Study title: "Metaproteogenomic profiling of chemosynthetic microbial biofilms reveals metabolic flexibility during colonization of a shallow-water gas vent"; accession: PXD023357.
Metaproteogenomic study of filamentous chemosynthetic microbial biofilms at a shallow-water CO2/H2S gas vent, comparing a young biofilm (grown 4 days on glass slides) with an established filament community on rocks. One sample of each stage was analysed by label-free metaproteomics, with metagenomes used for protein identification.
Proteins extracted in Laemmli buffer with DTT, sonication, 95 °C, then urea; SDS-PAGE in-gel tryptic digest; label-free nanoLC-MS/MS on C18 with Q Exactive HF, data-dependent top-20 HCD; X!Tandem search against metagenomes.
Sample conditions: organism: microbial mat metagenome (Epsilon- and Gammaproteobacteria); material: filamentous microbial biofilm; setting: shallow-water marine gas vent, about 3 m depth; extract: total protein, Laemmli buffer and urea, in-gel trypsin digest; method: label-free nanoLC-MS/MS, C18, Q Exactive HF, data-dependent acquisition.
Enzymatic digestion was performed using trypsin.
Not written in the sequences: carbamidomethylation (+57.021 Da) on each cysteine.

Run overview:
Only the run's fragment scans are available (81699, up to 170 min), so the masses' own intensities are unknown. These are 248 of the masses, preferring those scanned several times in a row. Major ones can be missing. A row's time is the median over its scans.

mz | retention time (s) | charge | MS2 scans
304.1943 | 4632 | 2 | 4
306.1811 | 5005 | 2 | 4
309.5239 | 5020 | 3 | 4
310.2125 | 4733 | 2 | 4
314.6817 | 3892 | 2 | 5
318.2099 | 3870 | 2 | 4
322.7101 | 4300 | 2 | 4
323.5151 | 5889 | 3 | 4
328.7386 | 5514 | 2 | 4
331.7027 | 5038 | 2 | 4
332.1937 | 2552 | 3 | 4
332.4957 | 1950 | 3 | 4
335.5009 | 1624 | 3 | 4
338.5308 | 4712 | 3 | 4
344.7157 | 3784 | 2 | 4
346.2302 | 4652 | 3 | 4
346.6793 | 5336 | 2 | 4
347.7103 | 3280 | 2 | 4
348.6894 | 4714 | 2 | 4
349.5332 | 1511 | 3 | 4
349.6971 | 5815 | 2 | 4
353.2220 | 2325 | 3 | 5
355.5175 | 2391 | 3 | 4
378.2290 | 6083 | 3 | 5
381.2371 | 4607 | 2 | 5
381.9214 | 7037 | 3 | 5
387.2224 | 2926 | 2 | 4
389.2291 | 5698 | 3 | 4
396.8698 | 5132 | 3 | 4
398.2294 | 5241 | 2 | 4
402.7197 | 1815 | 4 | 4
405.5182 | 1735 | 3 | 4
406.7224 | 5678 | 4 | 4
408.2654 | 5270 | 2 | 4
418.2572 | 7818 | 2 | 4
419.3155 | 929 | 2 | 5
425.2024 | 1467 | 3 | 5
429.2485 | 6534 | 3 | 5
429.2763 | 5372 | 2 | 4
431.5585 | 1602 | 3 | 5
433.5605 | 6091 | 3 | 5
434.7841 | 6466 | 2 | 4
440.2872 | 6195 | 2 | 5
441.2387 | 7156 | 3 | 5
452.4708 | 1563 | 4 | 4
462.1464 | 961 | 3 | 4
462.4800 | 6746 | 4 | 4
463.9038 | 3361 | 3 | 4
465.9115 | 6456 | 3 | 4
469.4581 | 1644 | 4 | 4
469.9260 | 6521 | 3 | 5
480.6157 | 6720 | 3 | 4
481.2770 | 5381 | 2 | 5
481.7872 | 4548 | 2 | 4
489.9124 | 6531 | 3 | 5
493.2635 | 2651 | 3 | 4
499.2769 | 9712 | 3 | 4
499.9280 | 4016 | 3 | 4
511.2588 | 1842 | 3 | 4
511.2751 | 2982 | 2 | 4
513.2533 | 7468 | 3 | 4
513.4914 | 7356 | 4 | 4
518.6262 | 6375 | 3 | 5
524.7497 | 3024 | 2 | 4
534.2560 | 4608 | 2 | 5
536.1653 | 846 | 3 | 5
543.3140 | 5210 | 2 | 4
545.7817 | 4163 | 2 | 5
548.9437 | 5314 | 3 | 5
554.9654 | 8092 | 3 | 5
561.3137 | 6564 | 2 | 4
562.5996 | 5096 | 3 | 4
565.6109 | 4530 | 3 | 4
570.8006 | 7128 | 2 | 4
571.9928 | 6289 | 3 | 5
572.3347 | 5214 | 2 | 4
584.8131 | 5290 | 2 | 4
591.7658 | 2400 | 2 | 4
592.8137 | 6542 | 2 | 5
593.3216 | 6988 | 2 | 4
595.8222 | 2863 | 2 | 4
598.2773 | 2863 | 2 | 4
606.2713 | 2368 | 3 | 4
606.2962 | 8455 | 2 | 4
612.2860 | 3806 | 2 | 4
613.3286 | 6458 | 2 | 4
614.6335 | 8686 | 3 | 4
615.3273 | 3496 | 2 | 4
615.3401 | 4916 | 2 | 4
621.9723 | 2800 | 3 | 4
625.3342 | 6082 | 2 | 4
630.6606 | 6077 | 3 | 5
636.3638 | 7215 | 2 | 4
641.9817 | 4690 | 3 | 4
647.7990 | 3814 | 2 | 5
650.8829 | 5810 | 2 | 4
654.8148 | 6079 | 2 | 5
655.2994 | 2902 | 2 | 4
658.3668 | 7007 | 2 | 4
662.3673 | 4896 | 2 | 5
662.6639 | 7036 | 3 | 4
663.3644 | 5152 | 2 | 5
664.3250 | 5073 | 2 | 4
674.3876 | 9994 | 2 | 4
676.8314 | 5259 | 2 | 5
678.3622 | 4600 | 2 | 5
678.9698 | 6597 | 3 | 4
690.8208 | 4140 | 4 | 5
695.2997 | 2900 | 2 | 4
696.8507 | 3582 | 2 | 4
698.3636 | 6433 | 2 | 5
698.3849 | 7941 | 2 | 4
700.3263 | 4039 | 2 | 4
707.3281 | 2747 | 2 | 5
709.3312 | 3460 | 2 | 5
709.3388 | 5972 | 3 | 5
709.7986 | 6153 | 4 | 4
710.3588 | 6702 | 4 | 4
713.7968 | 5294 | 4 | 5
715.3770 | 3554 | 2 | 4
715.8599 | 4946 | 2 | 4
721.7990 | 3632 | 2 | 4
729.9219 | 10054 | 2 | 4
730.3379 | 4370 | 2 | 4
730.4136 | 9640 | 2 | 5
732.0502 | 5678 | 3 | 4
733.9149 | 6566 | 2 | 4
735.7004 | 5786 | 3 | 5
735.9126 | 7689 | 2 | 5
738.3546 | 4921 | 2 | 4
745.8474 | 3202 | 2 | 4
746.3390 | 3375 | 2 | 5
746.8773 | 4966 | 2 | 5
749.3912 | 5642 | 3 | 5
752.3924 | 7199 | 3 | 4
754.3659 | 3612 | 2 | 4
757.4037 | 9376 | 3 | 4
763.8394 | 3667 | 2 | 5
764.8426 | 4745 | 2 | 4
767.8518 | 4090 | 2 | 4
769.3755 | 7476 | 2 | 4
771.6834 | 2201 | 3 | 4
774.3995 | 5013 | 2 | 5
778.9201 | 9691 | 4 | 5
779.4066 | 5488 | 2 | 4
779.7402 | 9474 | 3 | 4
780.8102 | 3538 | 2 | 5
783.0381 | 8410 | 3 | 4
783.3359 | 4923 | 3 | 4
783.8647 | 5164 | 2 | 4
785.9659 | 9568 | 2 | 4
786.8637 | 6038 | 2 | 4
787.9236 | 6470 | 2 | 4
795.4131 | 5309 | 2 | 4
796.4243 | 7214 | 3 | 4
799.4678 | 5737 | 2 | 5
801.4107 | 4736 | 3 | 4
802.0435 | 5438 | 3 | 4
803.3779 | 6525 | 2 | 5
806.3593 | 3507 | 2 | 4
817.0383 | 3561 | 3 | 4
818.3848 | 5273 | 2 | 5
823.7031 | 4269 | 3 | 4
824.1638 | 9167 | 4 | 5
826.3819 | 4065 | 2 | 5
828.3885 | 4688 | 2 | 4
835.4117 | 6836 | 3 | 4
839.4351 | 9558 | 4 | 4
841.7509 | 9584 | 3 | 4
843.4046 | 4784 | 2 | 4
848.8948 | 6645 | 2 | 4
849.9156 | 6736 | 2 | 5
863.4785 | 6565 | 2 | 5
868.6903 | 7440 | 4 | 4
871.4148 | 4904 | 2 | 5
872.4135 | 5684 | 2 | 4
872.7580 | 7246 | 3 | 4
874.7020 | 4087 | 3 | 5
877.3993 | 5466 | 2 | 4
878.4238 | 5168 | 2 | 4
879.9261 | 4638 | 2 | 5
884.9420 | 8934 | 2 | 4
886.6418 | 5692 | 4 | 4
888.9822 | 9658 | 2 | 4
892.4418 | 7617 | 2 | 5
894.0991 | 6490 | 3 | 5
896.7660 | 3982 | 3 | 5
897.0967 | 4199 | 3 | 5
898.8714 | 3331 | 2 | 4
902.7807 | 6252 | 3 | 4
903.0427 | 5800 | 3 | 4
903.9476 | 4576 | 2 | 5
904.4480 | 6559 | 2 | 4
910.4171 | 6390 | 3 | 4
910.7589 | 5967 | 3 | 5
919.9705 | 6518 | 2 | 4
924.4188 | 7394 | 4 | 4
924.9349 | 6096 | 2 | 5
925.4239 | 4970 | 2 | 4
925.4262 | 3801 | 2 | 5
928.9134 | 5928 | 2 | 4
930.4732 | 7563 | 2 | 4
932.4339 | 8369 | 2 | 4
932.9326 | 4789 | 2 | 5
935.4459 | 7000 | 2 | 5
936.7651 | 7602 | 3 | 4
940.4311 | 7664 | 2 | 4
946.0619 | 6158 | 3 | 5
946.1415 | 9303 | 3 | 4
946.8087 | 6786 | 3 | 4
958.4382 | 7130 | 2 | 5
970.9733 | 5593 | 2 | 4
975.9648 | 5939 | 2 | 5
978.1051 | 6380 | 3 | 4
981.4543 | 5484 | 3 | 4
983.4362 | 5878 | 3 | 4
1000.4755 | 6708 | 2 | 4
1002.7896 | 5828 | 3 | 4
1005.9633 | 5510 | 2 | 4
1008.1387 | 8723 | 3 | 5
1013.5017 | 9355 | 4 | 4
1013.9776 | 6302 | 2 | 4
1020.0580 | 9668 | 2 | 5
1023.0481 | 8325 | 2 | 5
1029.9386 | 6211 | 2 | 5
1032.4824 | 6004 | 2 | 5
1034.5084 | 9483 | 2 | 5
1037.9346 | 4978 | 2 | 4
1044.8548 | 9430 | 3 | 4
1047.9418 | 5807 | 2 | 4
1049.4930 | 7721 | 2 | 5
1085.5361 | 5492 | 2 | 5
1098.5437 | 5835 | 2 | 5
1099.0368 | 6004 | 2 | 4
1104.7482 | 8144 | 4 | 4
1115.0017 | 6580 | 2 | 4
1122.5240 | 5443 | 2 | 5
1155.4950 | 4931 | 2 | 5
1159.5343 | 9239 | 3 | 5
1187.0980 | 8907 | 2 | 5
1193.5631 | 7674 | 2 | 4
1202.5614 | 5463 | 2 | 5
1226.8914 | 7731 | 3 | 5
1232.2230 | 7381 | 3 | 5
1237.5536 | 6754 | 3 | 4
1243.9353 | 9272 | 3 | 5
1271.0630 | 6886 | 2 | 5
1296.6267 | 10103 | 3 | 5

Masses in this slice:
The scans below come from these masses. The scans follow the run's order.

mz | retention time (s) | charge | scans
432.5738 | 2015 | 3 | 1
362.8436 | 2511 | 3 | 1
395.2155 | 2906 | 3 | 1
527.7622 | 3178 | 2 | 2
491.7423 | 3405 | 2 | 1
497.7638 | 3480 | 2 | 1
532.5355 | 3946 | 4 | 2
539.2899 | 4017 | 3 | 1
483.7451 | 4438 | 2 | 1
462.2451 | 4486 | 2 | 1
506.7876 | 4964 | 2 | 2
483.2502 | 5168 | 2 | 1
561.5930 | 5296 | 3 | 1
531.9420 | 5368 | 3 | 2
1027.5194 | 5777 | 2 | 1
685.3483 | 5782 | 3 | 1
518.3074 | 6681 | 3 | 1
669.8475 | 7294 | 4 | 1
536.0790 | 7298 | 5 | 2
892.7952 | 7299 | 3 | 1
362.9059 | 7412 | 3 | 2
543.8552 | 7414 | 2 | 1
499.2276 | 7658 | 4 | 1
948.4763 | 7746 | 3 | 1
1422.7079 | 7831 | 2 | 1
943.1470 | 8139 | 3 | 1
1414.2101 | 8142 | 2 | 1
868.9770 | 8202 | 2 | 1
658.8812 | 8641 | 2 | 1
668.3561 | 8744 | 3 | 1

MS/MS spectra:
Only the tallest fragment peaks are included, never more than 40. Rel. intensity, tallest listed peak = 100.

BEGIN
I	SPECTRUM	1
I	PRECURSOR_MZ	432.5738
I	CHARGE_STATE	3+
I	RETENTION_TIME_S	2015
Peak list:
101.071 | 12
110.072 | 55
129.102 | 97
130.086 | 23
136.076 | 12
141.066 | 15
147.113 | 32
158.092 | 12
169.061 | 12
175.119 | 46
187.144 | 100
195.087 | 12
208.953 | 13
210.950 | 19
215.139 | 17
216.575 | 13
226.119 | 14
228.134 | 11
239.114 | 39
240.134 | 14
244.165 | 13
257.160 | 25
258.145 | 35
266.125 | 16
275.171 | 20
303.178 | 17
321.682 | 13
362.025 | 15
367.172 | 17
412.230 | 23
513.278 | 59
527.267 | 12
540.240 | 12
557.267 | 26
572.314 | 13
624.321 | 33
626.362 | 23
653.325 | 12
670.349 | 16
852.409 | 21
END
Annotated peaks: immonium Q = 101.071; immonium H = 110.072; y(1)-18 = 129.102; y(1)-17 = 130.086; y(1) = 147.113; a(2) = 158.092; b(2)-17 = 169.061; y(2)-18 = 257.160; y(2)-17 = 258.145; y(2) = 275.171; THQ internal = 367.172; y(3) = 412.230; y(4) = 513.278; b(5)-17 = 540.240; b(5) = 557.267; y(5) = 626.362; b(6)-17 = 653.325; b(6) = 670.349
Assignment: ANKENLLTHQK
Probability correct: 0.99

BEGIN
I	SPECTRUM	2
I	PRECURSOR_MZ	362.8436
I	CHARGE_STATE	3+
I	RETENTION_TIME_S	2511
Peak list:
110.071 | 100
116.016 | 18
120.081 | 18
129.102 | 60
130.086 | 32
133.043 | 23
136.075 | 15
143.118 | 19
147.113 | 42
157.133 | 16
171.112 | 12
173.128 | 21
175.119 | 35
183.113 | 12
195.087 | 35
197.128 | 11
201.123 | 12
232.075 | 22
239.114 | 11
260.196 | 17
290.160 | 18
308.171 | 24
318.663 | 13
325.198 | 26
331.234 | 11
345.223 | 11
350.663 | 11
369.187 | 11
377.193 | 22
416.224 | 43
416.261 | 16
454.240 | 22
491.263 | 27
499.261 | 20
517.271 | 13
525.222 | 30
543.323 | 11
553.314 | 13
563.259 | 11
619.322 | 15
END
Annotated peaks: immonium H = 110.071; y(1)-18 = 129.102; y(1)-17 = 130.086; immonium C(cam) = 133.043; y(1) = 147.113; b(2) = 195.087; y(2) = 260.196; b(3)-18 = 290.160; b(3) = 308.171; y(3) = 331.234; y(4) = 491.263; b(5) = 525.222; y(6) = 619.322
Assignment: HGICGACAIK
Probability correct: 0.99

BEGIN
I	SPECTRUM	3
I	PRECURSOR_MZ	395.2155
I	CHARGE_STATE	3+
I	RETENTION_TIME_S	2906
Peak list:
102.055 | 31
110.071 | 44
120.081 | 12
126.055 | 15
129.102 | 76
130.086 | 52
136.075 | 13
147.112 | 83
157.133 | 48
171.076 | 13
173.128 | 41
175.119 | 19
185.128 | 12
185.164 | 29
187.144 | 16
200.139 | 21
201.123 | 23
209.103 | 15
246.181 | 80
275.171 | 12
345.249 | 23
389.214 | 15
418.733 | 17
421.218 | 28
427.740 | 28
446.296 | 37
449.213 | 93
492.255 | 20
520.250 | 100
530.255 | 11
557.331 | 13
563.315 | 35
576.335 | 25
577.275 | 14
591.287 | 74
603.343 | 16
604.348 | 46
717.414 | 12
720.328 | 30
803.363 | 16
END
Annotated peaks: a(1) = 102.055; immonium H = 110.071; y(1)-18 = 129.102; y(1)-17 = 130.086; y(1) = 147.112; y(3)(2+) = 173.128; SI internal = 201.123; HA internal = 209.103; y(2) = 246.181; y(3) = 345.249; precursor-18(3+) = 389.214; y(8)-18(2+) = 418.733; y(8)(2+) = 427.740; y(4) = 446.296; b(4)-18 = 449.213; b(5)-18 = 520.250; y(5)-18 = 557.331; b(6)-18 = 591.287; y(7) = 717.414; b(7)-18 = 720.328
Assignment: ESIHAAETVVK
Probability correct: 0.99

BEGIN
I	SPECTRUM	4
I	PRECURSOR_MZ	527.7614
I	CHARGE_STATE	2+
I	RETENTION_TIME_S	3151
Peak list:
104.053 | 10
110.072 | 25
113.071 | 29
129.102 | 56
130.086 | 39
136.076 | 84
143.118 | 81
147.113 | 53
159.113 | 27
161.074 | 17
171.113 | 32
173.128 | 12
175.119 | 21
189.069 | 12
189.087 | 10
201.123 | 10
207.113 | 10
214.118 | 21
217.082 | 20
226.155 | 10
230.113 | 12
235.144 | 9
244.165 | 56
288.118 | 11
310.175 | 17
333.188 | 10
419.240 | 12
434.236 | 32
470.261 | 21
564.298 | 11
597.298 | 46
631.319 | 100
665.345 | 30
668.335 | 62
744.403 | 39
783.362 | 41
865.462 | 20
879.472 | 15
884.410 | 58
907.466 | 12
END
Annotated peaks: immonium Y = 136.076; a(2) = 143.118; b(2) = 171.113; y(1) = 175.119; TD-28 internal = 189.087; TD internal = 217.082; a(3) = 244.165; TDA internal = 288.118; y(3) = 333.188; y(4) = 434.236; y(5) = 597.298; y(6) = 668.335; y(7) = 783.362; y(8) = 884.410
Assignment: GITDAYTTGR
Probability correct: 0.99
Looks chimeric with: VYRPDIYK, 2+, precursor 527.29. Ions: y(1) = 147.113; y(2) = 310.175; b(3) = 419.240; b(5) = 631.319; b(6) = 744.403; b(7) = 907.466

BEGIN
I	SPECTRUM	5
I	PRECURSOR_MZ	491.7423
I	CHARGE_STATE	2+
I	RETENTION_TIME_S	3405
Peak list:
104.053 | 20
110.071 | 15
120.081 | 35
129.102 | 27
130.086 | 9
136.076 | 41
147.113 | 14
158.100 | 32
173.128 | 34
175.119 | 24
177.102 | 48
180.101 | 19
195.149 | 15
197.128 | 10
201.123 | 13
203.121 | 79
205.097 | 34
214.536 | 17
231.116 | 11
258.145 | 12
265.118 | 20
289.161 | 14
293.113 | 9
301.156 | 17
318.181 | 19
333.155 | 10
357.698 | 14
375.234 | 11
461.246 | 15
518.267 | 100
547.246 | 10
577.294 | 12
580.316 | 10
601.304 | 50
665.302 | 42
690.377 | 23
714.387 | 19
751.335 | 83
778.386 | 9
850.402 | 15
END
Annotated peaks: immonium M = 104.053; immonium F = 120.081; y(1) = 175.119; a(2) = 177.102; b(2) = 205.097; y(7)-64(2+) = 301.156; b(3) = 318.181; y(7)(2+) = 333.155; y(5) = 461.246; y(6) = 518.267; y(7)-64 = 601.304; y(7) = 665.302; y(8)-64 = 714.387; y(8) = 778.386
Assignment: GFLM[+15.9949]GGTAGR
Probability correct: 0.99

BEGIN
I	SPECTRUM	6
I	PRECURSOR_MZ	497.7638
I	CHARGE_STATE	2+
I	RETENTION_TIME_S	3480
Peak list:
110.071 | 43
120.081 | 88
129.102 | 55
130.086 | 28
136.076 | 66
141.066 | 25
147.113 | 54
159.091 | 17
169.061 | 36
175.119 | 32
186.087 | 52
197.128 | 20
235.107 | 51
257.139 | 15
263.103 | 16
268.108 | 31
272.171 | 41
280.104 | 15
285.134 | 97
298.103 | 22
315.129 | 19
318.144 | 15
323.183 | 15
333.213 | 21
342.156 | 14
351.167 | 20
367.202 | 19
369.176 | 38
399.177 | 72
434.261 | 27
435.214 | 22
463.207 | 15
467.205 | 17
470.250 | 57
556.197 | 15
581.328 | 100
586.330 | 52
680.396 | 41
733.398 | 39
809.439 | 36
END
Annotated peaks: immonium F = 120.081; y(1)-18 = 129.102; y(1)-17 = 130.086; y(1) = 147.113; b(2)-17 = 169.061; b(2) = 186.087; b(3)-17 = 298.103; b(3) = 315.129; y(3) = 333.213; y(4) = 434.261; y(5) = 581.328; y(6) = 680.396; y(7) = 809.439
Assignment: ANEVFTSVK
Probability correct: 0.99

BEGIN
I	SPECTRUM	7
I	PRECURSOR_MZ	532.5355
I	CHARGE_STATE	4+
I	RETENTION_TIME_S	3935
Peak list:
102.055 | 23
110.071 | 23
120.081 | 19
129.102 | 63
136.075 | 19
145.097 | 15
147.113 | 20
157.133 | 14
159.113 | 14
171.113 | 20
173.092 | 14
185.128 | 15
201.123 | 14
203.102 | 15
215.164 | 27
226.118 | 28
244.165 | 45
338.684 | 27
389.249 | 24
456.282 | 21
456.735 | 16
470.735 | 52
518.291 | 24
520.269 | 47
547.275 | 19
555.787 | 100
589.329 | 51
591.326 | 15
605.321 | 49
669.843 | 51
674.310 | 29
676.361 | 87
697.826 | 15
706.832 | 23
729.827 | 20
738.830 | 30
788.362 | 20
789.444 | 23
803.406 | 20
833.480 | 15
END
Annotated peaks: immonium E = 102.055; immonium H = 110.071; immonium F = 120.081; y(1)-18 = 129.102; y(1) = 147.113; VA internal = 171.113; LS internal = 201.123; y(6)(2+) = 338.684; y(3) = 389.249; b(9)(2+) = 470.735; y(4) = 518.291; b(10)(2+) = 520.269; b(11)-17(2+) = 547.275; b(11)(2+) = 555.787; y(5) = 589.329; b(12)(2+) = 605.321; b(13)(2+) = 669.843; y(6) = 676.361; y(7) = 789.444; b(8) = 803.406
Assignment: KGSPTFGQHVAVELSAENKK
Probability correct: 0.99

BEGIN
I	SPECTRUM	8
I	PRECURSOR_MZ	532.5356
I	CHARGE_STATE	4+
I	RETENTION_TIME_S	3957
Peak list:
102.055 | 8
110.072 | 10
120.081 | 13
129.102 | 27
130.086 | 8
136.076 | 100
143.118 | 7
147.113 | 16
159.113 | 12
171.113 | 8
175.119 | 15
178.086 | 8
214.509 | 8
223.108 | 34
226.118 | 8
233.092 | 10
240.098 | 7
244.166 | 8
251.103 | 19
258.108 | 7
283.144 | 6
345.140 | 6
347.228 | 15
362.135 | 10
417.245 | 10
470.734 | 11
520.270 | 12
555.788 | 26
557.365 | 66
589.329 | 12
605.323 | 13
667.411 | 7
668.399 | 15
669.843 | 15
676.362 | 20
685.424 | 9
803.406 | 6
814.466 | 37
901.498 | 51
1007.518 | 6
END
Same precursor as scan 7 and at about the same time. Recurring here: scan 7's b(9)(2+), b(10)(2+), b(11)(2+), b(12)(2+), b(13)(2+), y(1), y(5) and y(6).
Annotated peaks: immonium E = 102.055; immonium H = 110.072; immonium F = 120.081; y(1)-18 = 129.102; y(1)-17 = 130.086; y(1) = 147.113; b(9)(2+) = 470.734; b(10)(2+) = 520.270; b(11)(2+) = 555.788; y(5) = 589.329; b(12)(2+) = 605.323; b(13)(2+) = 669.843; y(6) = 676.362; b(8) = 803.406
Assignment: KGSPTFGQHVAVELSAENKK
Probability correct: 0.90

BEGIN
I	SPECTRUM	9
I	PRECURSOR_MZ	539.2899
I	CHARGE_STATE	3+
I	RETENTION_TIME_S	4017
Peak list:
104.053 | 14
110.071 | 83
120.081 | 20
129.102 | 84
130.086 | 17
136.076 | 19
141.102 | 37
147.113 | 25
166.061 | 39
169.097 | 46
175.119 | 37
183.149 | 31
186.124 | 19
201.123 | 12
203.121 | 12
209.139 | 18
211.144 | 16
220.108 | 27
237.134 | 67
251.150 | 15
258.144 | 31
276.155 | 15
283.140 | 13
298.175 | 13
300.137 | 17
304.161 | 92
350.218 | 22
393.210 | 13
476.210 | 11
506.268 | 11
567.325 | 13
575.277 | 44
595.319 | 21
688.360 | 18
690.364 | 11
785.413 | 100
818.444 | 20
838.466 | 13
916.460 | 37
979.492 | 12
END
Annotated peaks: immonium H = 110.071; y(1) = 175.119; PI-28 internal = 183.149; LS internal = 201.123; a(2) = 209.139; PI internal = 211.144; b(2) = 237.134; HL internal = 251.150; SIG internal = 258.144; y(2) = 304.161; b(3) = 350.218; y(7)(2+) = 393.210; y(4) = 476.210; b(5)-18 = 506.268; y(5) = 575.277; y(6) = 688.360; y(13)(2+) = 690.364; y(7) = 785.413; y(9) = 979.492
Assignment: VHLSSIGHPIVGDER
Probability correct: 0.99

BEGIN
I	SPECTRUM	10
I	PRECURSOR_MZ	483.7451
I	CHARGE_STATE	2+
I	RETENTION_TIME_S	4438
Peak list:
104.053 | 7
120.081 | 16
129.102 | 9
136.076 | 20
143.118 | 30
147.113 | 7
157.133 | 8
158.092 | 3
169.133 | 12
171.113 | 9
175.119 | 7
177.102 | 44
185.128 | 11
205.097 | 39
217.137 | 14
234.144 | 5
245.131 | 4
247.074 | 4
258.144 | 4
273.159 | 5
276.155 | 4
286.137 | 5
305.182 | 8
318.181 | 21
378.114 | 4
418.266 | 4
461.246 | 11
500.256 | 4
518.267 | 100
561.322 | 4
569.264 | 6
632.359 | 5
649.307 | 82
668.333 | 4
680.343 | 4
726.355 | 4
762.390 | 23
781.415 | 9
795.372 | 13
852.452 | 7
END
Compared with scan 5, the neutral mass is about 15.99 Da lighter. Shared peaks include that scan's b(2), b(3), y(1), y(5) and y(6). Moved by the same mass: scan 5's y(7) to 649.307, y(8) to 762.390.
Annotated peaks: immonium M = 104.053; immonium F = 120.081; y(1)-17 = 158.092; y(1) = 175.119; a(2) = 177.102; b(2) = 205.097; LM-28 internal = 217.137; LM internal = 245.131; b(3) = 318.181; y(5) = 461.246; y(6)-18 = 500.256; y(6) = 518.267; y(7) = 649.307; y(8) = 762.390
Assignment: GFLMGGTAGR
Probability correct: 0.99

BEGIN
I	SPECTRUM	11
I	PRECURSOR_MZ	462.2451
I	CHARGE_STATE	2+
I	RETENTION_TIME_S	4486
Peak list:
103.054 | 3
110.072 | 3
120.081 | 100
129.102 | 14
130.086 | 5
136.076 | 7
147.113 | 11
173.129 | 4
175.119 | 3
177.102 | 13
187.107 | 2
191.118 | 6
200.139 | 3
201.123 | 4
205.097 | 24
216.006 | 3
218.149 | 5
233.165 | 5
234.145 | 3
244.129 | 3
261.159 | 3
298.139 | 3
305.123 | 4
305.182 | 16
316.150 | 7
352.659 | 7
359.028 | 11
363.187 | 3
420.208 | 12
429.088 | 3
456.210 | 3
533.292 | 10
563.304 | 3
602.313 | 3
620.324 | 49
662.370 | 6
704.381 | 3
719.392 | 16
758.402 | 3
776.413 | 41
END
Annotated peaks: immonium F = 120.081; y(1)-18 = 129.102; y(1)-17 = 130.086; y(1) = 147.113; a(2) = 177.102; VS internal = 187.107; y(2)-18 = 200.139; y(2)-17 = 201.123; b(2) = 205.097; y(2) = 218.149; GVS internal = 244.129; SLD-18 internal = 298.139; y(3) = 305.182; SLD internal = 316.150; y(4) = 420.208; y(5) = 533.292; y(6)-18 = 602.313; y(6) = 620.324; y(7) = 719.392; y(8)-18 = 758.402; y(8) = 776.413
Assignment: FGVSLDSAK
Probability correct: 0.99

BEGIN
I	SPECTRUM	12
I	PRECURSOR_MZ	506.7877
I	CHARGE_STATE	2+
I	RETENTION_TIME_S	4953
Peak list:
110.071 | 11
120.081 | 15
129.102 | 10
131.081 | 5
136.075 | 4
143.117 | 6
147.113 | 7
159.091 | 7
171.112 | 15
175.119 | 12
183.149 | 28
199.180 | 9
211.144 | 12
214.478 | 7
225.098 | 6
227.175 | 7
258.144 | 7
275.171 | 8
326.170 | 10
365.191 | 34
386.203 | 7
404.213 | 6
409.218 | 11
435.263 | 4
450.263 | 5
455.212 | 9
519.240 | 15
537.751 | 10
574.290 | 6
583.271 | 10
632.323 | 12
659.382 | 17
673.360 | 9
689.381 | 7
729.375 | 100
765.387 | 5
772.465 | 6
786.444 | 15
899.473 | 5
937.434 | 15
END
Annotated peaks: y(1)-18 = 129.102; a(2) = 143.117; y(1) = 147.113; b(2) = 171.112; IP-28 internal = 183.149; IP internal = 211.144; y(2)-17 = 258.144; y(2) = 275.171; PLD internal = 326.170; y(6)(2+) = 365.191; y(3)-18 = 386.203; y(3) = 404.213; PLDE internal = 455.212; y(4) = 519.240; PLDEQ internal = 583.271; y(5) = 632.323; y(6) = 729.375; y(8) = 899.473
Assignment: LGIPLDEQK
Probability correct: 0.99

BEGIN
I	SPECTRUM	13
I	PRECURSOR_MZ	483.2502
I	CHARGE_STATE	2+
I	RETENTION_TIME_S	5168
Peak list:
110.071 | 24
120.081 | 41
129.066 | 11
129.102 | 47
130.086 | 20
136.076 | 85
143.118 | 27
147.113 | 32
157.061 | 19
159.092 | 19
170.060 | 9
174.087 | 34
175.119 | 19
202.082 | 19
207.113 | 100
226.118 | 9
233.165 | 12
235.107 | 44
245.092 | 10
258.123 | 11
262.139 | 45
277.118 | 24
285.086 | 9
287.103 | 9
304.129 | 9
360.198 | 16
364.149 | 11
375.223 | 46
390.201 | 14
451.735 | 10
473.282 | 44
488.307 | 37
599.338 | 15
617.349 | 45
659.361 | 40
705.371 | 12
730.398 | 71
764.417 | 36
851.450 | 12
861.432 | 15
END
Annotated peaks: immonium F = 120.081; y(1)-18 = 129.102; y(1)-17 = 130.086; y(1) = 147.113; a(2) = 174.087; b(2) = 202.082; y(2) = 262.139; SFE internal = 364.149; y(3) = 375.223; FEI internal = 390.201; y(4) = 488.307; y(5)-18 = 599.338; y(5) = 617.349; y(6) = 764.417; y(7) = 851.450
Assignment: NSFEILDK
Probability correct: 0.98

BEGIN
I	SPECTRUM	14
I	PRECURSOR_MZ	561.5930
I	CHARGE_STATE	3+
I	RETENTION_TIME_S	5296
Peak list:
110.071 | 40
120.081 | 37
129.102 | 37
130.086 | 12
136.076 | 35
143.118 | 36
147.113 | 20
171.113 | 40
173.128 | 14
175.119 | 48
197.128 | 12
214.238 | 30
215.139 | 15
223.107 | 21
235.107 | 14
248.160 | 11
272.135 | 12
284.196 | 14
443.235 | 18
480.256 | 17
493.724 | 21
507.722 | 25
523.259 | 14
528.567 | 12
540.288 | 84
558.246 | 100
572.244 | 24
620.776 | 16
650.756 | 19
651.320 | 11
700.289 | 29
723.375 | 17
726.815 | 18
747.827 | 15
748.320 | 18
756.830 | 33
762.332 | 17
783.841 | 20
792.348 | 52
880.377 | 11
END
Annotated peaks: immonium Y = 136.076; a(2) = 143.118; b(2) = 171.113; y(1) = 175.119; y(2)-17 = 272.135; b(3) = 284.196; y(4) = 443.235; y(5)-17 = 523.259; y(14)(3+) = 528.567; y(5) = 540.288; y(11)(2+) = 650.756; y(12)(2+) = 700.289; y(13)-18(2+) = 747.827; y(13)-17(2+) = 748.320; y(13)(2+) = 756.830; y(14)-17(2+) = 783.841; y(14)(2+) = 792.348
Assignment: VALVYGQMNEPPGNR with a calcium ion in place of two protons (+37.947 Da); the site is not settled
Probability correct: 0.90

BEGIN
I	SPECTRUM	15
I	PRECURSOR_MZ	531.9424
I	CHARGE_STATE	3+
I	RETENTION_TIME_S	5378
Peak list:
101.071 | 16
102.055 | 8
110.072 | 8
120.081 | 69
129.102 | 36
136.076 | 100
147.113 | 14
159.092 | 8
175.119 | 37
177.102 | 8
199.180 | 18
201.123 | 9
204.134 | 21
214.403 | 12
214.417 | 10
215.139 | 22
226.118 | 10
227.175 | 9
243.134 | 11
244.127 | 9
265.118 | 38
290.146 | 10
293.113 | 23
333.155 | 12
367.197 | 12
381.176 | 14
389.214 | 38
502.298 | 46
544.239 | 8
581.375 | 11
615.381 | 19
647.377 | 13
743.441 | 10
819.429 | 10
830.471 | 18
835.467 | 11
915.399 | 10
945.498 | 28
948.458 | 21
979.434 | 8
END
Annotated peaks: immonium E = 102.055; immonium Y = 136.076; y(1) = 175.119; LL-28 internal = 199.180; LL internal = 227.175; KD internal = 244.127; a(2) = 265.118; y(2) = 290.146; b(2) = 293.113; y(3) = 389.214; y(4) = 502.298; y(5) = 615.381; y(7) = 743.441; y(8) = 830.471; y(9) = 945.498; b(9) = 979.434
Assignment: YEVD[+14.0157]KDSGALLVDR
Probability correct: 0.70
Lower-ranked matches: YEVDK[+14.0157]DSGALLVDR, 0.15; other, 0.15

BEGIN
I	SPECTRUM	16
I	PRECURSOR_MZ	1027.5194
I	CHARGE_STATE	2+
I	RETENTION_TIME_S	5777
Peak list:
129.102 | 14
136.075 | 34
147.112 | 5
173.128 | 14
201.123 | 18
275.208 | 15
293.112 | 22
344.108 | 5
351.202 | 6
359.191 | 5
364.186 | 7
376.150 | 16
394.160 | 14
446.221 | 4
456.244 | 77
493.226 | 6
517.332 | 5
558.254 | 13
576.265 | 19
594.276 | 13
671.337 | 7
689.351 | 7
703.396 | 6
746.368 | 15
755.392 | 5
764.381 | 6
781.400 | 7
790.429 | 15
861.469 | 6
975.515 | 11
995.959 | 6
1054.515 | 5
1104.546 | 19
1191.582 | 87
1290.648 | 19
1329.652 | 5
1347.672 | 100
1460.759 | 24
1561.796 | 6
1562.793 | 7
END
Annotated peaks: y(1)-18 = 129.102; immonium Y = 136.075; y(1) = 147.112; a(2) = 173.128; b(2) = 201.123; y(2) = 275.208; YE internal = 293.112; b(3) = 364.186; YET-18 internal = 376.150; YET internal = 394.160; b(4) = 493.226; y(4) = 517.332; b(5)-18 = 576.265; b(5) = 594.276; b(6)-18 = 689.351; y(6) = 703.396; b(7)-18 = 746.368; b(7) = 764.381; y(15)(2+) = 781.400; y(7) = 790.429; y(8) = 861.469; y(9) = 975.515; y(10) = 1104.546; y(11) = 1191.582; y(12) = 1290.648; y(13)-18 = 1329.652; y(13) = 1347.672; y(14) = 1460.759; y(15) = 1561.796; y(15) isotope = 1562.793
Assignment: SLYETLGVSENASADEIKK
Probability correct: 0.99

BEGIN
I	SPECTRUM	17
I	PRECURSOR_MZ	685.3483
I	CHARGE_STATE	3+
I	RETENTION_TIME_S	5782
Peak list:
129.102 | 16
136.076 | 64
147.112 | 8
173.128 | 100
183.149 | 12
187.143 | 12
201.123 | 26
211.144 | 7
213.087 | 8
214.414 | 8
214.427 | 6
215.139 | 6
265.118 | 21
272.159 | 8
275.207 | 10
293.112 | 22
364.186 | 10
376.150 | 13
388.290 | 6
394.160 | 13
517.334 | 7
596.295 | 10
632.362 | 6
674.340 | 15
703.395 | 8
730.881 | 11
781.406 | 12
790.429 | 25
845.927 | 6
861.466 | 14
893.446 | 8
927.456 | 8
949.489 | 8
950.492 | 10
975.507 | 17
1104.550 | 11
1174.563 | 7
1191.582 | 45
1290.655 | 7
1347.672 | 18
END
Same neutral mass as scan 16, at another charge and at about the same time. The peaks in common include that scan's y(7), y(8), y(9), y(10), y(11), y(12), y(13) and y(15)(2+).
Annotated peaks: y(1)-18 = 129.102; immonium Y = 136.076; y(1) = 147.112; a(2) = 173.128; TL-28 internal = 187.143; b(2) = 201.123; TL internal = 215.139; YE-28 internal = 265.118; TLG internal = 272.159; y(2) = 275.207; YE internal = 293.112; b(3) = 364.186; YET-18 internal = 376.150; y(3) = 388.290; YET internal = 394.160; y(4) = 517.334; y(11)(2+) = 596.295; y(5) = 632.362; y(13)(2+) = 674.340; y(6) = 703.395; y(14)(2+) = 730.881; y(15)(2+) = 781.406; y(7) = 790.429; y(16)(2+) = 845.927; y(8) = 861.466; y(17)(2+) = 927.456; y(9) = 975.507; y(10) = 1104.550; y(11)-17 = 1174.563; y(11) = 1191.582; y(12) = 1290.655; y(13) = 1347.672
Assignment: SLYETLGVSENASADEIKK
Probability correct: 0.99

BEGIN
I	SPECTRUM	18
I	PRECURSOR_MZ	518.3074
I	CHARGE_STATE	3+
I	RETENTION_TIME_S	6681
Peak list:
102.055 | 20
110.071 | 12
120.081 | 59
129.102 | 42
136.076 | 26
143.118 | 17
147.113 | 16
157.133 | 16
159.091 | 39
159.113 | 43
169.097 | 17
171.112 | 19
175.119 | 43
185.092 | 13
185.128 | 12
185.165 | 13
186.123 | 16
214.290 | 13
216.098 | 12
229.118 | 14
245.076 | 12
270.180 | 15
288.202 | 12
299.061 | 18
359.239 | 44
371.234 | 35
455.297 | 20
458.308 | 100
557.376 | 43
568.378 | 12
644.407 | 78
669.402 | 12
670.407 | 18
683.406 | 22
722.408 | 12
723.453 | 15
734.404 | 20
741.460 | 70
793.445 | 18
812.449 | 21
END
Annotated peaks: immonium E = 102.055; GI-28 internal = 143.118; AI-28 internal = 157.133; b(2)-17 = 169.097; GI internal = 171.112; y(1) = 175.119; PS internal = 185.092; AI internal = 185.128; b(2) = 186.123; LD internal = 229.118; DE internal = 245.076; GIV internal = 270.180; y(2) = 288.202; y(3) = 359.239; y(7)(2+) = 371.234; b(5) = 455.297; y(4) = 458.308; y(5) = 557.376; b(6) = 568.378; y(6) = 644.407; b(7) = 683.406; y(7)-18 = 723.453; y(7) = 741.460; b(8) = 812.449
Assignment: GKGIVLDEPSVVAIR
Probability correct: 0.99

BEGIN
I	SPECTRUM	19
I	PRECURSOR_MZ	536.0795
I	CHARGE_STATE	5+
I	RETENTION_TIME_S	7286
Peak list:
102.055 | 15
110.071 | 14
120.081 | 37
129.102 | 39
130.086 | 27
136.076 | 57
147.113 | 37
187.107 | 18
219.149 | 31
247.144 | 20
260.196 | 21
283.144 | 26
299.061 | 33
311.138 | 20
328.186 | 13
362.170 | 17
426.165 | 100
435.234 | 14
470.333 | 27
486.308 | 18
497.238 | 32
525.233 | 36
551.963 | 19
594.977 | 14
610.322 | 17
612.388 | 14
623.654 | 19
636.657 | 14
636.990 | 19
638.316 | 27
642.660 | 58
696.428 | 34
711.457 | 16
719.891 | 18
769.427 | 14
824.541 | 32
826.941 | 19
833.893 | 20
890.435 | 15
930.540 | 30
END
Annotated peaks: immonium E = 102.055; immonium H = 110.071; immonium F = 120.081; y(1)-18 = 129.102; y(1)-17 = 130.086; immonium Y = 136.076; y(1) = 147.113; y(2) = 260.196; a(2) = 283.144; b(2) = 311.138; DVL internal = 328.186; FDV internal = 362.170; b(3) = 426.165; y(4) = 470.333; a(4) = 497.238; b(4) = 525.233; a(5) = 610.322; y(16)(3+) = 623.654; b(5) = 638.316; y(17)(3+) = 642.660; y(6) = 696.428; y(12)(2+) = 719.891; y(13)(2+) = 769.427; y(14)(2+) = 826.941; y(8) = 930.540
Assignment: YFDVLIGSEDVENHKPHPEPIIK
Probability correct: 0.99

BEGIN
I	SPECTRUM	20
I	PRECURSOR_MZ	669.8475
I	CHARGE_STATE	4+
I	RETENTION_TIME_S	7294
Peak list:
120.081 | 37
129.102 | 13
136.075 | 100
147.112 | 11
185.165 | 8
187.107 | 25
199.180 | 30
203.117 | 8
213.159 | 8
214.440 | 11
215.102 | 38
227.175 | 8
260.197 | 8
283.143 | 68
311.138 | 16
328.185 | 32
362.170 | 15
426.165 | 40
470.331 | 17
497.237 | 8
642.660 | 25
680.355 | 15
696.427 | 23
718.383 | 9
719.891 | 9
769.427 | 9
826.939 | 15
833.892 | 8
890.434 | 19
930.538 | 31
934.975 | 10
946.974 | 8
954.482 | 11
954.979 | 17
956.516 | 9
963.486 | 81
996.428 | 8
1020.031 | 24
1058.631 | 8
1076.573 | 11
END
Same neutral mass as scan 19, in a different charge state and at about the same time. Recurring here: scan 19's y(2), y(4), y(6), y(8), y(12)(2+), y(13)(2+), y(14)(2+) and y(17)(3+).
Annotated peaks: immonium F = 120.081; y(1)-18 = 129.102; immonium Y = 136.075; y(1) = 147.112; VL-28 internal = 185.165; DV-28 internal = 187.107; LI-28 internal = 199.180; VL internal = 213.159; DV internal = 215.102; LI internal = 227.175; y(2) = 260.197; a(2) = 283.143; b(2) = 311.138; DVL internal = 328.185; FDV internal = 362.170; b(3) = 426.165; y(4) = 470.331; y(17)(3+) = 642.660; y(18)(3+) = 680.355; y(6) = 696.427; y(12)(2+) = 719.891; y(13)(2+) = 769.427; y(14)(2+) = 826.939; y(8) = 930.538; y(16)(2+) = 934.975; y(17)-18(2+) = 954.482; y(17)-17(2+) = 954.979; y(17)(2+) = 963.486; y(18)(2+) = 1020.031; y(9) = 1058.631; y(19)(2+) = 1076.573
Assignment: YFDVLIGSEDVENHKPHPEPIIK
Probability correct: 0.99

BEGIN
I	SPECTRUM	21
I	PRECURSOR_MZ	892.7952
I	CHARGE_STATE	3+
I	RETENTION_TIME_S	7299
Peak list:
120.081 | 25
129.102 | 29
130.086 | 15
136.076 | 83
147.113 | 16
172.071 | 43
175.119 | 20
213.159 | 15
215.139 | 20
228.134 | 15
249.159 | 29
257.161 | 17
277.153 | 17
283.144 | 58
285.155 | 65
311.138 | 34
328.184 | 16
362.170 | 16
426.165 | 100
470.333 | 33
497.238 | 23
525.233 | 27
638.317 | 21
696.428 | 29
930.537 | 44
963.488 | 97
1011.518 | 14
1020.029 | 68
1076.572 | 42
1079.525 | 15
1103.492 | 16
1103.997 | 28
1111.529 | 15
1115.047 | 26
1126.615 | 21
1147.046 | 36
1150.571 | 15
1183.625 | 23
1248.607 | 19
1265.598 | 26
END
The same neutral mass as scan 19, at another charge and at about the same time. The peaks in common include that scan's b(2), b(3), b(4), b(5), y(1), y(4), y(6) and y(8).
Annotated peaks: immonium F = 120.081; y(1)-18 = 129.102; y(1)-17 = 130.086; immonium Y = 136.076; y(1) = 147.113; VL internal = 213.159; a(2) = 283.144; b(2) = 311.138; DVL internal = 328.184; FDV internal = 362.170; b(3) = 426.165; y(4) = 470.333; a(4) = 497.238; b(4) = 525.233; b(5) = 638.317; y(6) = 696.428; y(8) = 930.537; y(17)(2+) = 963.488; y(18)-17(2+) = 1011.518; y(18)(2+) = 1020.029; y(19)(2+) = 1076.572; y(21)(2+) = 1183.625
Assignment: YFDVLIGSEDVENHKPHPEPIIK
Probability correct: 0.90

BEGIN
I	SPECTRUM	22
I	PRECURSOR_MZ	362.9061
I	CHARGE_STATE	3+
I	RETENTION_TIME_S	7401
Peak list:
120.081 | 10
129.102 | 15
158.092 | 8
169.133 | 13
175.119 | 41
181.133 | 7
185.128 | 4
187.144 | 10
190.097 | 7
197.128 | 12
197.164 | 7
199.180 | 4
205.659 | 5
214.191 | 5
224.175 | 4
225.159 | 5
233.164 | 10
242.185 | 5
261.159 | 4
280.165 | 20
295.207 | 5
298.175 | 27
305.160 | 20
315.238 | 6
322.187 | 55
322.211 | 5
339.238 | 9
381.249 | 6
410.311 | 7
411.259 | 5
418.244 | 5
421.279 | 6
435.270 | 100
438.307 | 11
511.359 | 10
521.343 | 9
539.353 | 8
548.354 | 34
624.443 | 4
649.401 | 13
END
Annotated peaks: immonium F = 120.081; y(1)-17 = 158.092; PV-28 internal = 169.133; y(1) = 175.119; PV internal = 197.128; a(2) = 214.191; b(2)-18 = 224.175; b(2)-17 = 225.159; LF-28 internal = 233.164; b(2) = 242.185; LF internal = 261.159; PVT-18 internal = 280.165; PVT internal = 298.175; y(2)-17 = 305.160; y(2) = 322.187; b(3)-17 = 322.211; b(3) = 339.238; a(4) = 410.311; IPVT internal = 411.259; y(3)-17 = 418.244; b(4)-17 = 421.279; y(3) = 435.270; b(4) = 438.307; a(5) = 511.359; b(5)-18 = 521.343; b(5) = 539.353; y(4) = 548.354; y(5) = 649.401
Assignment: KIPVTILFR
Probability correct: 0.99

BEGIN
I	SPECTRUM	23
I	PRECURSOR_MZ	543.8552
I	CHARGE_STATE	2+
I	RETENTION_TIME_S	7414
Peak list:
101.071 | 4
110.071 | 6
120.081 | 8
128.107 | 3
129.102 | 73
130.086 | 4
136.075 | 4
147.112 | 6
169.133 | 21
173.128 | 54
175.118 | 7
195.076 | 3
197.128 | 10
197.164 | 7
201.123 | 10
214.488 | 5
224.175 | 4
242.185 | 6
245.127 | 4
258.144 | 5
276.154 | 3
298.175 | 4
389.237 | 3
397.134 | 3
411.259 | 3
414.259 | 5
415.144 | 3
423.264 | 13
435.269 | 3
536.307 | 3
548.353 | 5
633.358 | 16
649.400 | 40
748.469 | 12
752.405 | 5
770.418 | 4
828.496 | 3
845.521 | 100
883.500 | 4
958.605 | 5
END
The same neutral mass as scan 22, at another charge and at about the same time. The peaks in common include scan 22's b(2), y(1), y(3), y(4) and y(5).
Annotated peaks: immonium F = 120.081; PV-28 internal = 169.133; VT-28 internal = 173.128; y(1) = 175.118; PV internal = 197.128; VT internal = 201.123; b(2)-18 = 224.175; b(2) = 242.185; PVT internal = 298.175; IPVT internal = 411.259; y(7)-18(2+) = 414.259; y(7)(2+) = 423.264; y(3) = 435.269; y(4) = 548.353; y(5) = 649.400; y(6) = 748.469; y(7)-17 = 828.496; y(7) = 845.521; y(8) = 958.605
Assignment: KIPVTILFR
Probability correct: 0.99

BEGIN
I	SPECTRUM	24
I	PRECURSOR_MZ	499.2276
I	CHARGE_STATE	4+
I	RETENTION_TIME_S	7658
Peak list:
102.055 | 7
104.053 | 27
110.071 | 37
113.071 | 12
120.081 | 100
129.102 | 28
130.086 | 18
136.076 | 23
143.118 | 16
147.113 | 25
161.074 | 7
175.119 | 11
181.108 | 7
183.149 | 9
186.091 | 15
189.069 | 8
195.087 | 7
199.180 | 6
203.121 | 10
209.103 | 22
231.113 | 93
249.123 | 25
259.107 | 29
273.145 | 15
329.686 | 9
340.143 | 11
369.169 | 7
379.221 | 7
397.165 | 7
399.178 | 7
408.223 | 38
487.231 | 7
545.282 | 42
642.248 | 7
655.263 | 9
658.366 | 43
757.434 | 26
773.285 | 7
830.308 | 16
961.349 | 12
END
Annotated peaks: a(1) = 102.055; immonium M = 104.053; immonium H = 110.071; immonium F = 120.081; y(1)-18 = 129.102; y(1)-17 = 130.086; y(1) = 147.113; GM-28 internal = 161.074; AH-28 internal = 181.108; GM internal = 189.069; HG internal = 195.087; AH internal = 209.103; a(2) = 249.123; b(2)-18 = 259.107; y(5)(2+) = 273.145; y(6)(2+) = 329.686; MAH internal = 340.143; y(7)(2+) = 379.221; GMAH internal = 397.165; HGGF internal = 399.178; y(4) = 408.223; y(5) = 545.282; b(6)-18 = 655.263; y(6) = 658.366; y(7) = 757.434
Assignment: EFGMAHMMNGMVLHGGFK
Probability correct: 0.90

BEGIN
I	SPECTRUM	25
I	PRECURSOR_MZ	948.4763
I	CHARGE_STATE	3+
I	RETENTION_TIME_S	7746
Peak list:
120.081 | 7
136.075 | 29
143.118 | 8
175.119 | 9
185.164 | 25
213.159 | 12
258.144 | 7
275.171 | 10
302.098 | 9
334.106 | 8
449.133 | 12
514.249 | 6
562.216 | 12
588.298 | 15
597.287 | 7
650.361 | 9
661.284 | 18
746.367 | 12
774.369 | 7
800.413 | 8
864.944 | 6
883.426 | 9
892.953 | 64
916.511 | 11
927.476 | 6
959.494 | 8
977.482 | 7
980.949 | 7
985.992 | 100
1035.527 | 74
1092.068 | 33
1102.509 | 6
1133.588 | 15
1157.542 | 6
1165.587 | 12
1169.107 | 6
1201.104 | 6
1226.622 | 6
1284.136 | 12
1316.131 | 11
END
Annotated peaks: immonium Y = 136.075; y(1) = 175.119; a(2) = 185.164; b(2) = 213.159; DDA internal = 302.098; DAM[+15.9949] internal = 334.106; DDAM[+15.9949] internal = 449.133; b(5) = 514.249; b(6)-64 = 597.287; y(11)(2+) = 650.361; b(6) = 661.284; b(7) = 774.369; y(14)(2+) = 800.413; y(16)(2+) = 892.953; y(8) = 959.494; y(17)-17(2+) = 977.482; y(17)(2+) = 985.992; y(18)(2+) = 1035.527; y(19)(2+) = 1092.068; y(20)-64(2+) = 1133.588; y(20)(2+) = 1165.587; y(21)-64(2+) = 1169.107; y(21)(2+) = 1201.104; y(23)-64(2+) = 1284.136; y(23)(2+) = 1316.131
Assignment: VLDDAM[+15.9949]IVWGQNGEALRPEQGYPIR
Probability correct: 0.90

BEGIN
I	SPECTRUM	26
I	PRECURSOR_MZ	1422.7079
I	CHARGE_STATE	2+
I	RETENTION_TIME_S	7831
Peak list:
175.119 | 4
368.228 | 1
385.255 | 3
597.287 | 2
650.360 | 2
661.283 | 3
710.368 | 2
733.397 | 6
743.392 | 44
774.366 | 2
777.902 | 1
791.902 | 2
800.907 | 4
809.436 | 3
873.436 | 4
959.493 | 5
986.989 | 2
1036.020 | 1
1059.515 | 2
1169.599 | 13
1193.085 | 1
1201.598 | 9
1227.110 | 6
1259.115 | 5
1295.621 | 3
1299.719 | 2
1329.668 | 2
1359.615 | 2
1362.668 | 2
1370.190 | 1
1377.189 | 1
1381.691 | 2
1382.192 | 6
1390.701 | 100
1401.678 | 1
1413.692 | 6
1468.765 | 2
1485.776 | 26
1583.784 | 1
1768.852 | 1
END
Against scan 25, the neutral mass is about 0.99 Da heavier. Recurring here: scan 25's b(6), b(7), y(1) and y(8). Shifted by that mass, divided by the ion's charge: that scan's y(14)(2+) to 800.907, y(18)(2+) to 1036.020, y(21)(2+) to 1201.598.
Annotated peaks: y(1) = 175.119; y(3)-17 = 368.228; y(3) = 385.255; b(6)-64 = 597.287; b(6) = 661.283; b(7)-64 = 710.368; y(6) = 733.397; y(13)(2+) = 743.392; b(7) = 774.366; y(14)-18(2+) = 791.902; y(14)(2+) = 800.907; b(8)-64 = 809.436; b(8) = 873.436; y(8) = 959.493; y(18)(2+) = 1036.020; b(9) = 1059.515; y(21)-64(2+) = 1169.599; y(21)-17(2+) = 1193.085; y(21)(2+) = 1201.598; y(22)-64(2+) = 1227.110; y(22)(2+) = 1259.115; b(12)-64 = 1295.621; y(11) = 1299.719; b(12) = 1359.615; precursor-64(2+) = 1390.701; precursor-18(2+) = 1413.692; y(13) = 1485.776; y(14)-17 = 1583.784; y(16)-17 = 1768.852
Assignment: VLDDAM[+15.9949]IVWGQN[+0.9840]GEALRPEQGYPIR
Probability correct: 0.99

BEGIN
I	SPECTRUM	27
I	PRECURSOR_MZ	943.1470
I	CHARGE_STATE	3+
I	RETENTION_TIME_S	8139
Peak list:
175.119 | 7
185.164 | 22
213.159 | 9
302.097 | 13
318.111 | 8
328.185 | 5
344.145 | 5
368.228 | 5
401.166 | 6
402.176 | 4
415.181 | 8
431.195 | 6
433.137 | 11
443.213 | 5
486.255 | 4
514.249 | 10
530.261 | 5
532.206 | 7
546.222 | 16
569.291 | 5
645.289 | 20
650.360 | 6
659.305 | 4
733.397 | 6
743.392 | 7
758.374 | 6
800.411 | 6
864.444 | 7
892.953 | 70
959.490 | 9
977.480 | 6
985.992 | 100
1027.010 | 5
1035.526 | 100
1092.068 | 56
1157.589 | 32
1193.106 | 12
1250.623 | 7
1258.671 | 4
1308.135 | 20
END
Compared with scan 25, this peptide measures about 15.99 Da lighter. Shared peaks include scan 25's y(1), y(8), y(11)(2+), y(14)(2+), y(16)(2+), y(17)(2+), y(18)(2+) and y(19)(2+). Shifted by that mass, divided by the ion's charge: scan 25's b(6) to 645.289, b(7) to 758.374, y(20)(2+) to 1157.589, y(21)(2+) to 1193.106, y(23)(2+) to 1308.135.
Annotated peaks: y(1) = 175.119; a(2) = 185.164; b(2) = 213.159; DDA internal = 302.097; DAM internal = 318.111; b(3) = 328.185; LDD internal = 344.145; y(3)-17 = 368.228; LDDA internal = 415.181; DAMI internal = 431.195; DDAM internal = 433.137; b(4) = 443.213; a(5) = 486.255; b(5) = 514.249; b(6) = 645.289; y(11)(2+) = 650.360; y(6) = 733.397; y(13)(2+) = 743.392; b(7) = 758.374; y(14)(2+) = 800.411; y(15)(2+) = 864.444; y(16)(2+) = 892.953; y(8) = 959.490; y(17)-17(2+) = 977.480; y(17)(2+) = 985.992; y(18)-17(2+) = 1027.010; y(18)(2+) = 1035.526; y(19)(2+) = 1092.068; y(20)(2+) = 1157.589; y(21)(2+) = 1193.106; y(22)(2+) = 1250.623; y(23)(2+) = 1308.135
Assignment: VLDDAMIVWGQNGEALRPEQGYPIR
Probability correct: 0.99

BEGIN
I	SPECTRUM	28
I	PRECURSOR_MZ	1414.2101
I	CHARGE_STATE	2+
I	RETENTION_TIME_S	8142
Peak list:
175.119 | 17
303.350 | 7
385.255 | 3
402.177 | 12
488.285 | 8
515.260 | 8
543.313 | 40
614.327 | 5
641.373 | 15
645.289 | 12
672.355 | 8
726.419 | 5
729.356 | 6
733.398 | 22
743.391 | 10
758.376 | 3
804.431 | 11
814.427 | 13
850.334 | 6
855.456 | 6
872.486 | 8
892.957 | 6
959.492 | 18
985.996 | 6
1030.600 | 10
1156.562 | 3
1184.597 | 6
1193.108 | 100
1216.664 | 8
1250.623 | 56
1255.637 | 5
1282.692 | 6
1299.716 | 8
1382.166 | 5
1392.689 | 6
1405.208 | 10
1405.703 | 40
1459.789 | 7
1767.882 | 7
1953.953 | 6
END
The same neutral mass as scan 27, at another charge and at about the same time. Shared peaks include scan 27's y(1), y(6), y(8), y(13)(2+), y(16)(2+), y(17)(2+), y(21)(2+) and y(22)(2+).
Annotated peaks: y(1) = 175.119; y(3) = 385.255; b(6) = 645.289; y(6) = 733.398; y(13)(2+) = 743.391; b(7) = 758.376; y(16)(2+) = 892.957; y(8) = 959.492; y(17)(2+) = 985.996; y(21)-17(2+) = 1184.597; y(21)(2+) = 1193.108; y(22)(2+) = 1250.623; y(11)-17 = 1282.692; y(11) = 1299.716; precursor-18(2+) = 1405.208; precursor-17(2+) = 1405.703; y(16)-17 = 1767.882; y(17)-17 = 1953.953
Assignment: VLDDAMIVWGQNGEALRPEQGYPIR
Probability correct: 0.99

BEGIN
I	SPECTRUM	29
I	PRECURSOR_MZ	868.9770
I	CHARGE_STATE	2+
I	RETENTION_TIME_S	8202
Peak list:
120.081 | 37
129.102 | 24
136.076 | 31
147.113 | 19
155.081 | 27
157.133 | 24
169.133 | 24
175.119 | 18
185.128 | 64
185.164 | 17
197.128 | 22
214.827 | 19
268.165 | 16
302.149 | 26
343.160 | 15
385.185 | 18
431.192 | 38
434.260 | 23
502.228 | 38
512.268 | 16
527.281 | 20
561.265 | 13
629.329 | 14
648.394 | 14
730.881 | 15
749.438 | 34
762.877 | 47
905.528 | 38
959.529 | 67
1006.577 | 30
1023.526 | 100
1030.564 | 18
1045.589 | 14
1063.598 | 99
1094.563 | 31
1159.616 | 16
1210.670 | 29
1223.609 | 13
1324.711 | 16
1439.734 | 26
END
Annotated peaks: immonium F = 120.081; y(1)-18 = 129.102; y(1) = 147.113; a(2) = 157.133; b(2) = 185.128; LDN internal = 343.160; y(4) = 434.260; b(5) = 527.281; y(6) = 648.394; y(9) = 905.528; y(10) = 1006.577; y(11)-18 = 1045.589; y(11) = 1063.598; y(12) = 1210.670; y(13) = 1324.711; y(14) = 1439.734
Assignment: IALDNFGTGLSTLSSIK
Probability correct: 0.99

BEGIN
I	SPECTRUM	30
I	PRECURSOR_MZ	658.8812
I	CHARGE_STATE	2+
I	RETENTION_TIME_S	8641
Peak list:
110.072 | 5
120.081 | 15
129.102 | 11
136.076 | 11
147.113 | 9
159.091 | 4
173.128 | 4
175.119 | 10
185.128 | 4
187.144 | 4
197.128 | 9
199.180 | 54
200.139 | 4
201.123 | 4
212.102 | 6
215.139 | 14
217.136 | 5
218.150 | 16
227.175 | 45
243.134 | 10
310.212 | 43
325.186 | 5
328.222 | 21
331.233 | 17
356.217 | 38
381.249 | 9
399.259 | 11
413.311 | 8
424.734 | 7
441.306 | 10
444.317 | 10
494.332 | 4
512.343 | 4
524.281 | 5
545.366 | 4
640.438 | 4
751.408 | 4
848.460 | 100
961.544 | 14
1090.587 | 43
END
Annotated peaks: immonium F = 120.081; y(1) = 175.119; a(2) = 199.180; PN internal = 212.102; IE-28 internal = 215.139; b(2) = 227.175; IE internal = 243.134; IPN internal = 325.186; a(3) = 328.222; b(3) = 356.217; y(7)(2+) = 424.734; y(4) = 524.281; y(6) = 751.408; y(7) = 848.460; y(8) = 961.544; y(9) = 1090.587
Assignment: IIEIPNIFTTR
Probability correct: 0.99

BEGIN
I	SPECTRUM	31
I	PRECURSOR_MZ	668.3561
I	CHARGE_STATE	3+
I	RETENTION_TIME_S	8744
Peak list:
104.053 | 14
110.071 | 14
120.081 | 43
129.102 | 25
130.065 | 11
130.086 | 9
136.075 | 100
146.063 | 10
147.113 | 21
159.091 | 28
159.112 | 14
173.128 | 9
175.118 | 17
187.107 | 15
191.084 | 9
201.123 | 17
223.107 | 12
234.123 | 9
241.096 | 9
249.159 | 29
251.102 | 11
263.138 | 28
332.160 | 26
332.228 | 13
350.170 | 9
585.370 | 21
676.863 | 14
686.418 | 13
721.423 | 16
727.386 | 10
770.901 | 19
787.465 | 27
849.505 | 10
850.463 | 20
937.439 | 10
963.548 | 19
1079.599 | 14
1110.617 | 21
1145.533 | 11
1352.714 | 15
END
Annotated peaks: immonium F = 120.081; y(1)-18 = 129.102; y(1)-17 = 130.086; immonium Y = 136.075; y(1) = 147.113; a(2) = 159.112; IS-28 internal = 173.128; b(2) = 187.107; IS internal = 201.123; SY-28 internal = 223.107; SY internal = 251.102; b(3)-18 = 332.160; y(3) = 332.228; b(3) = 350.170; y(13)(2+) = 676.863; y(6) = 721.423; y(14)(2+) = 727.386; y(15)(2+) = 770.901; y(7) = 850.463; y(8) = 963.548; y(9) = 1110.617; y(13) = 1352.714
Assignment: VSYISTGGGAFLEFLEGKK
Probability correct: 0.99

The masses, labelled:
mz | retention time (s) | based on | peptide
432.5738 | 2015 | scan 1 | ANKENLLTHQK
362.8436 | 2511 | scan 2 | HGICGACAIK
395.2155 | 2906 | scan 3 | ESIHAAETVVK
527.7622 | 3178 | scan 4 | GITDAYTTGR
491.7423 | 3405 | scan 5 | GFLM[+15.9949]GGTAGR
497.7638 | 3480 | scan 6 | ANEVFTSVK
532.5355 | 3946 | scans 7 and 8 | KGSPTFGQHVAVELSAENKK
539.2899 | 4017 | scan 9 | VHLSSIGHPIVGDER
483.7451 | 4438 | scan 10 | GFLMGGTAGR
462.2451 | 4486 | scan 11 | FGVSLDSAK
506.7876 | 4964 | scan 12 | LGIPLDEQK
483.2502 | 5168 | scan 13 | NSFEILDK
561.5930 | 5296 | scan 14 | VALVYGQMNEPPGNR + a calcium ion in place of two protons (+37.947 Da) (site open)
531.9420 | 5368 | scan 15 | YEVD[+14.0157]KDSGALLVDR (site uncertain)
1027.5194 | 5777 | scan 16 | SLYETLGVSENASADEIKK
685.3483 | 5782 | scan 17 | SLYETLGVSENASADEIKK
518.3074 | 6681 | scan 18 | GKGIVLDEPSVVAIR
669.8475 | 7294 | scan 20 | YFDVLIGSEDVENHKPHPEPIIK
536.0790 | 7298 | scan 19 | YFDVLIGSEDVENHKPHPEPIIK
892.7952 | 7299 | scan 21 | YFDVLIGSEDVENHKPHPEPIIK
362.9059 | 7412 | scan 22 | KIPVTILFR
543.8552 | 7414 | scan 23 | KIPVTILFR
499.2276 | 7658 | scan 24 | EFGMAHMMNGMVLHGGFK
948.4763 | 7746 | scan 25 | VLDDAM[+15.9949]IVWGQNGEALRPEQGYPIR
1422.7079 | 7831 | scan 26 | VLDDAM[+15.9949]IVWGQN[+0.9840]GEALRPEQGYPIR
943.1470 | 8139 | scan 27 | VLDDAMIVWGQNGEALRPEQGYPIR
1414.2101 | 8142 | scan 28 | VLDDAMIVWGQNGEALRPEQGYPIR
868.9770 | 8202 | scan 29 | IALDNFGTGLSTLSSIK
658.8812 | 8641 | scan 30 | IIEIPNIFTTR
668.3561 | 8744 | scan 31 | VSYISTGGGAFLEFLEGKK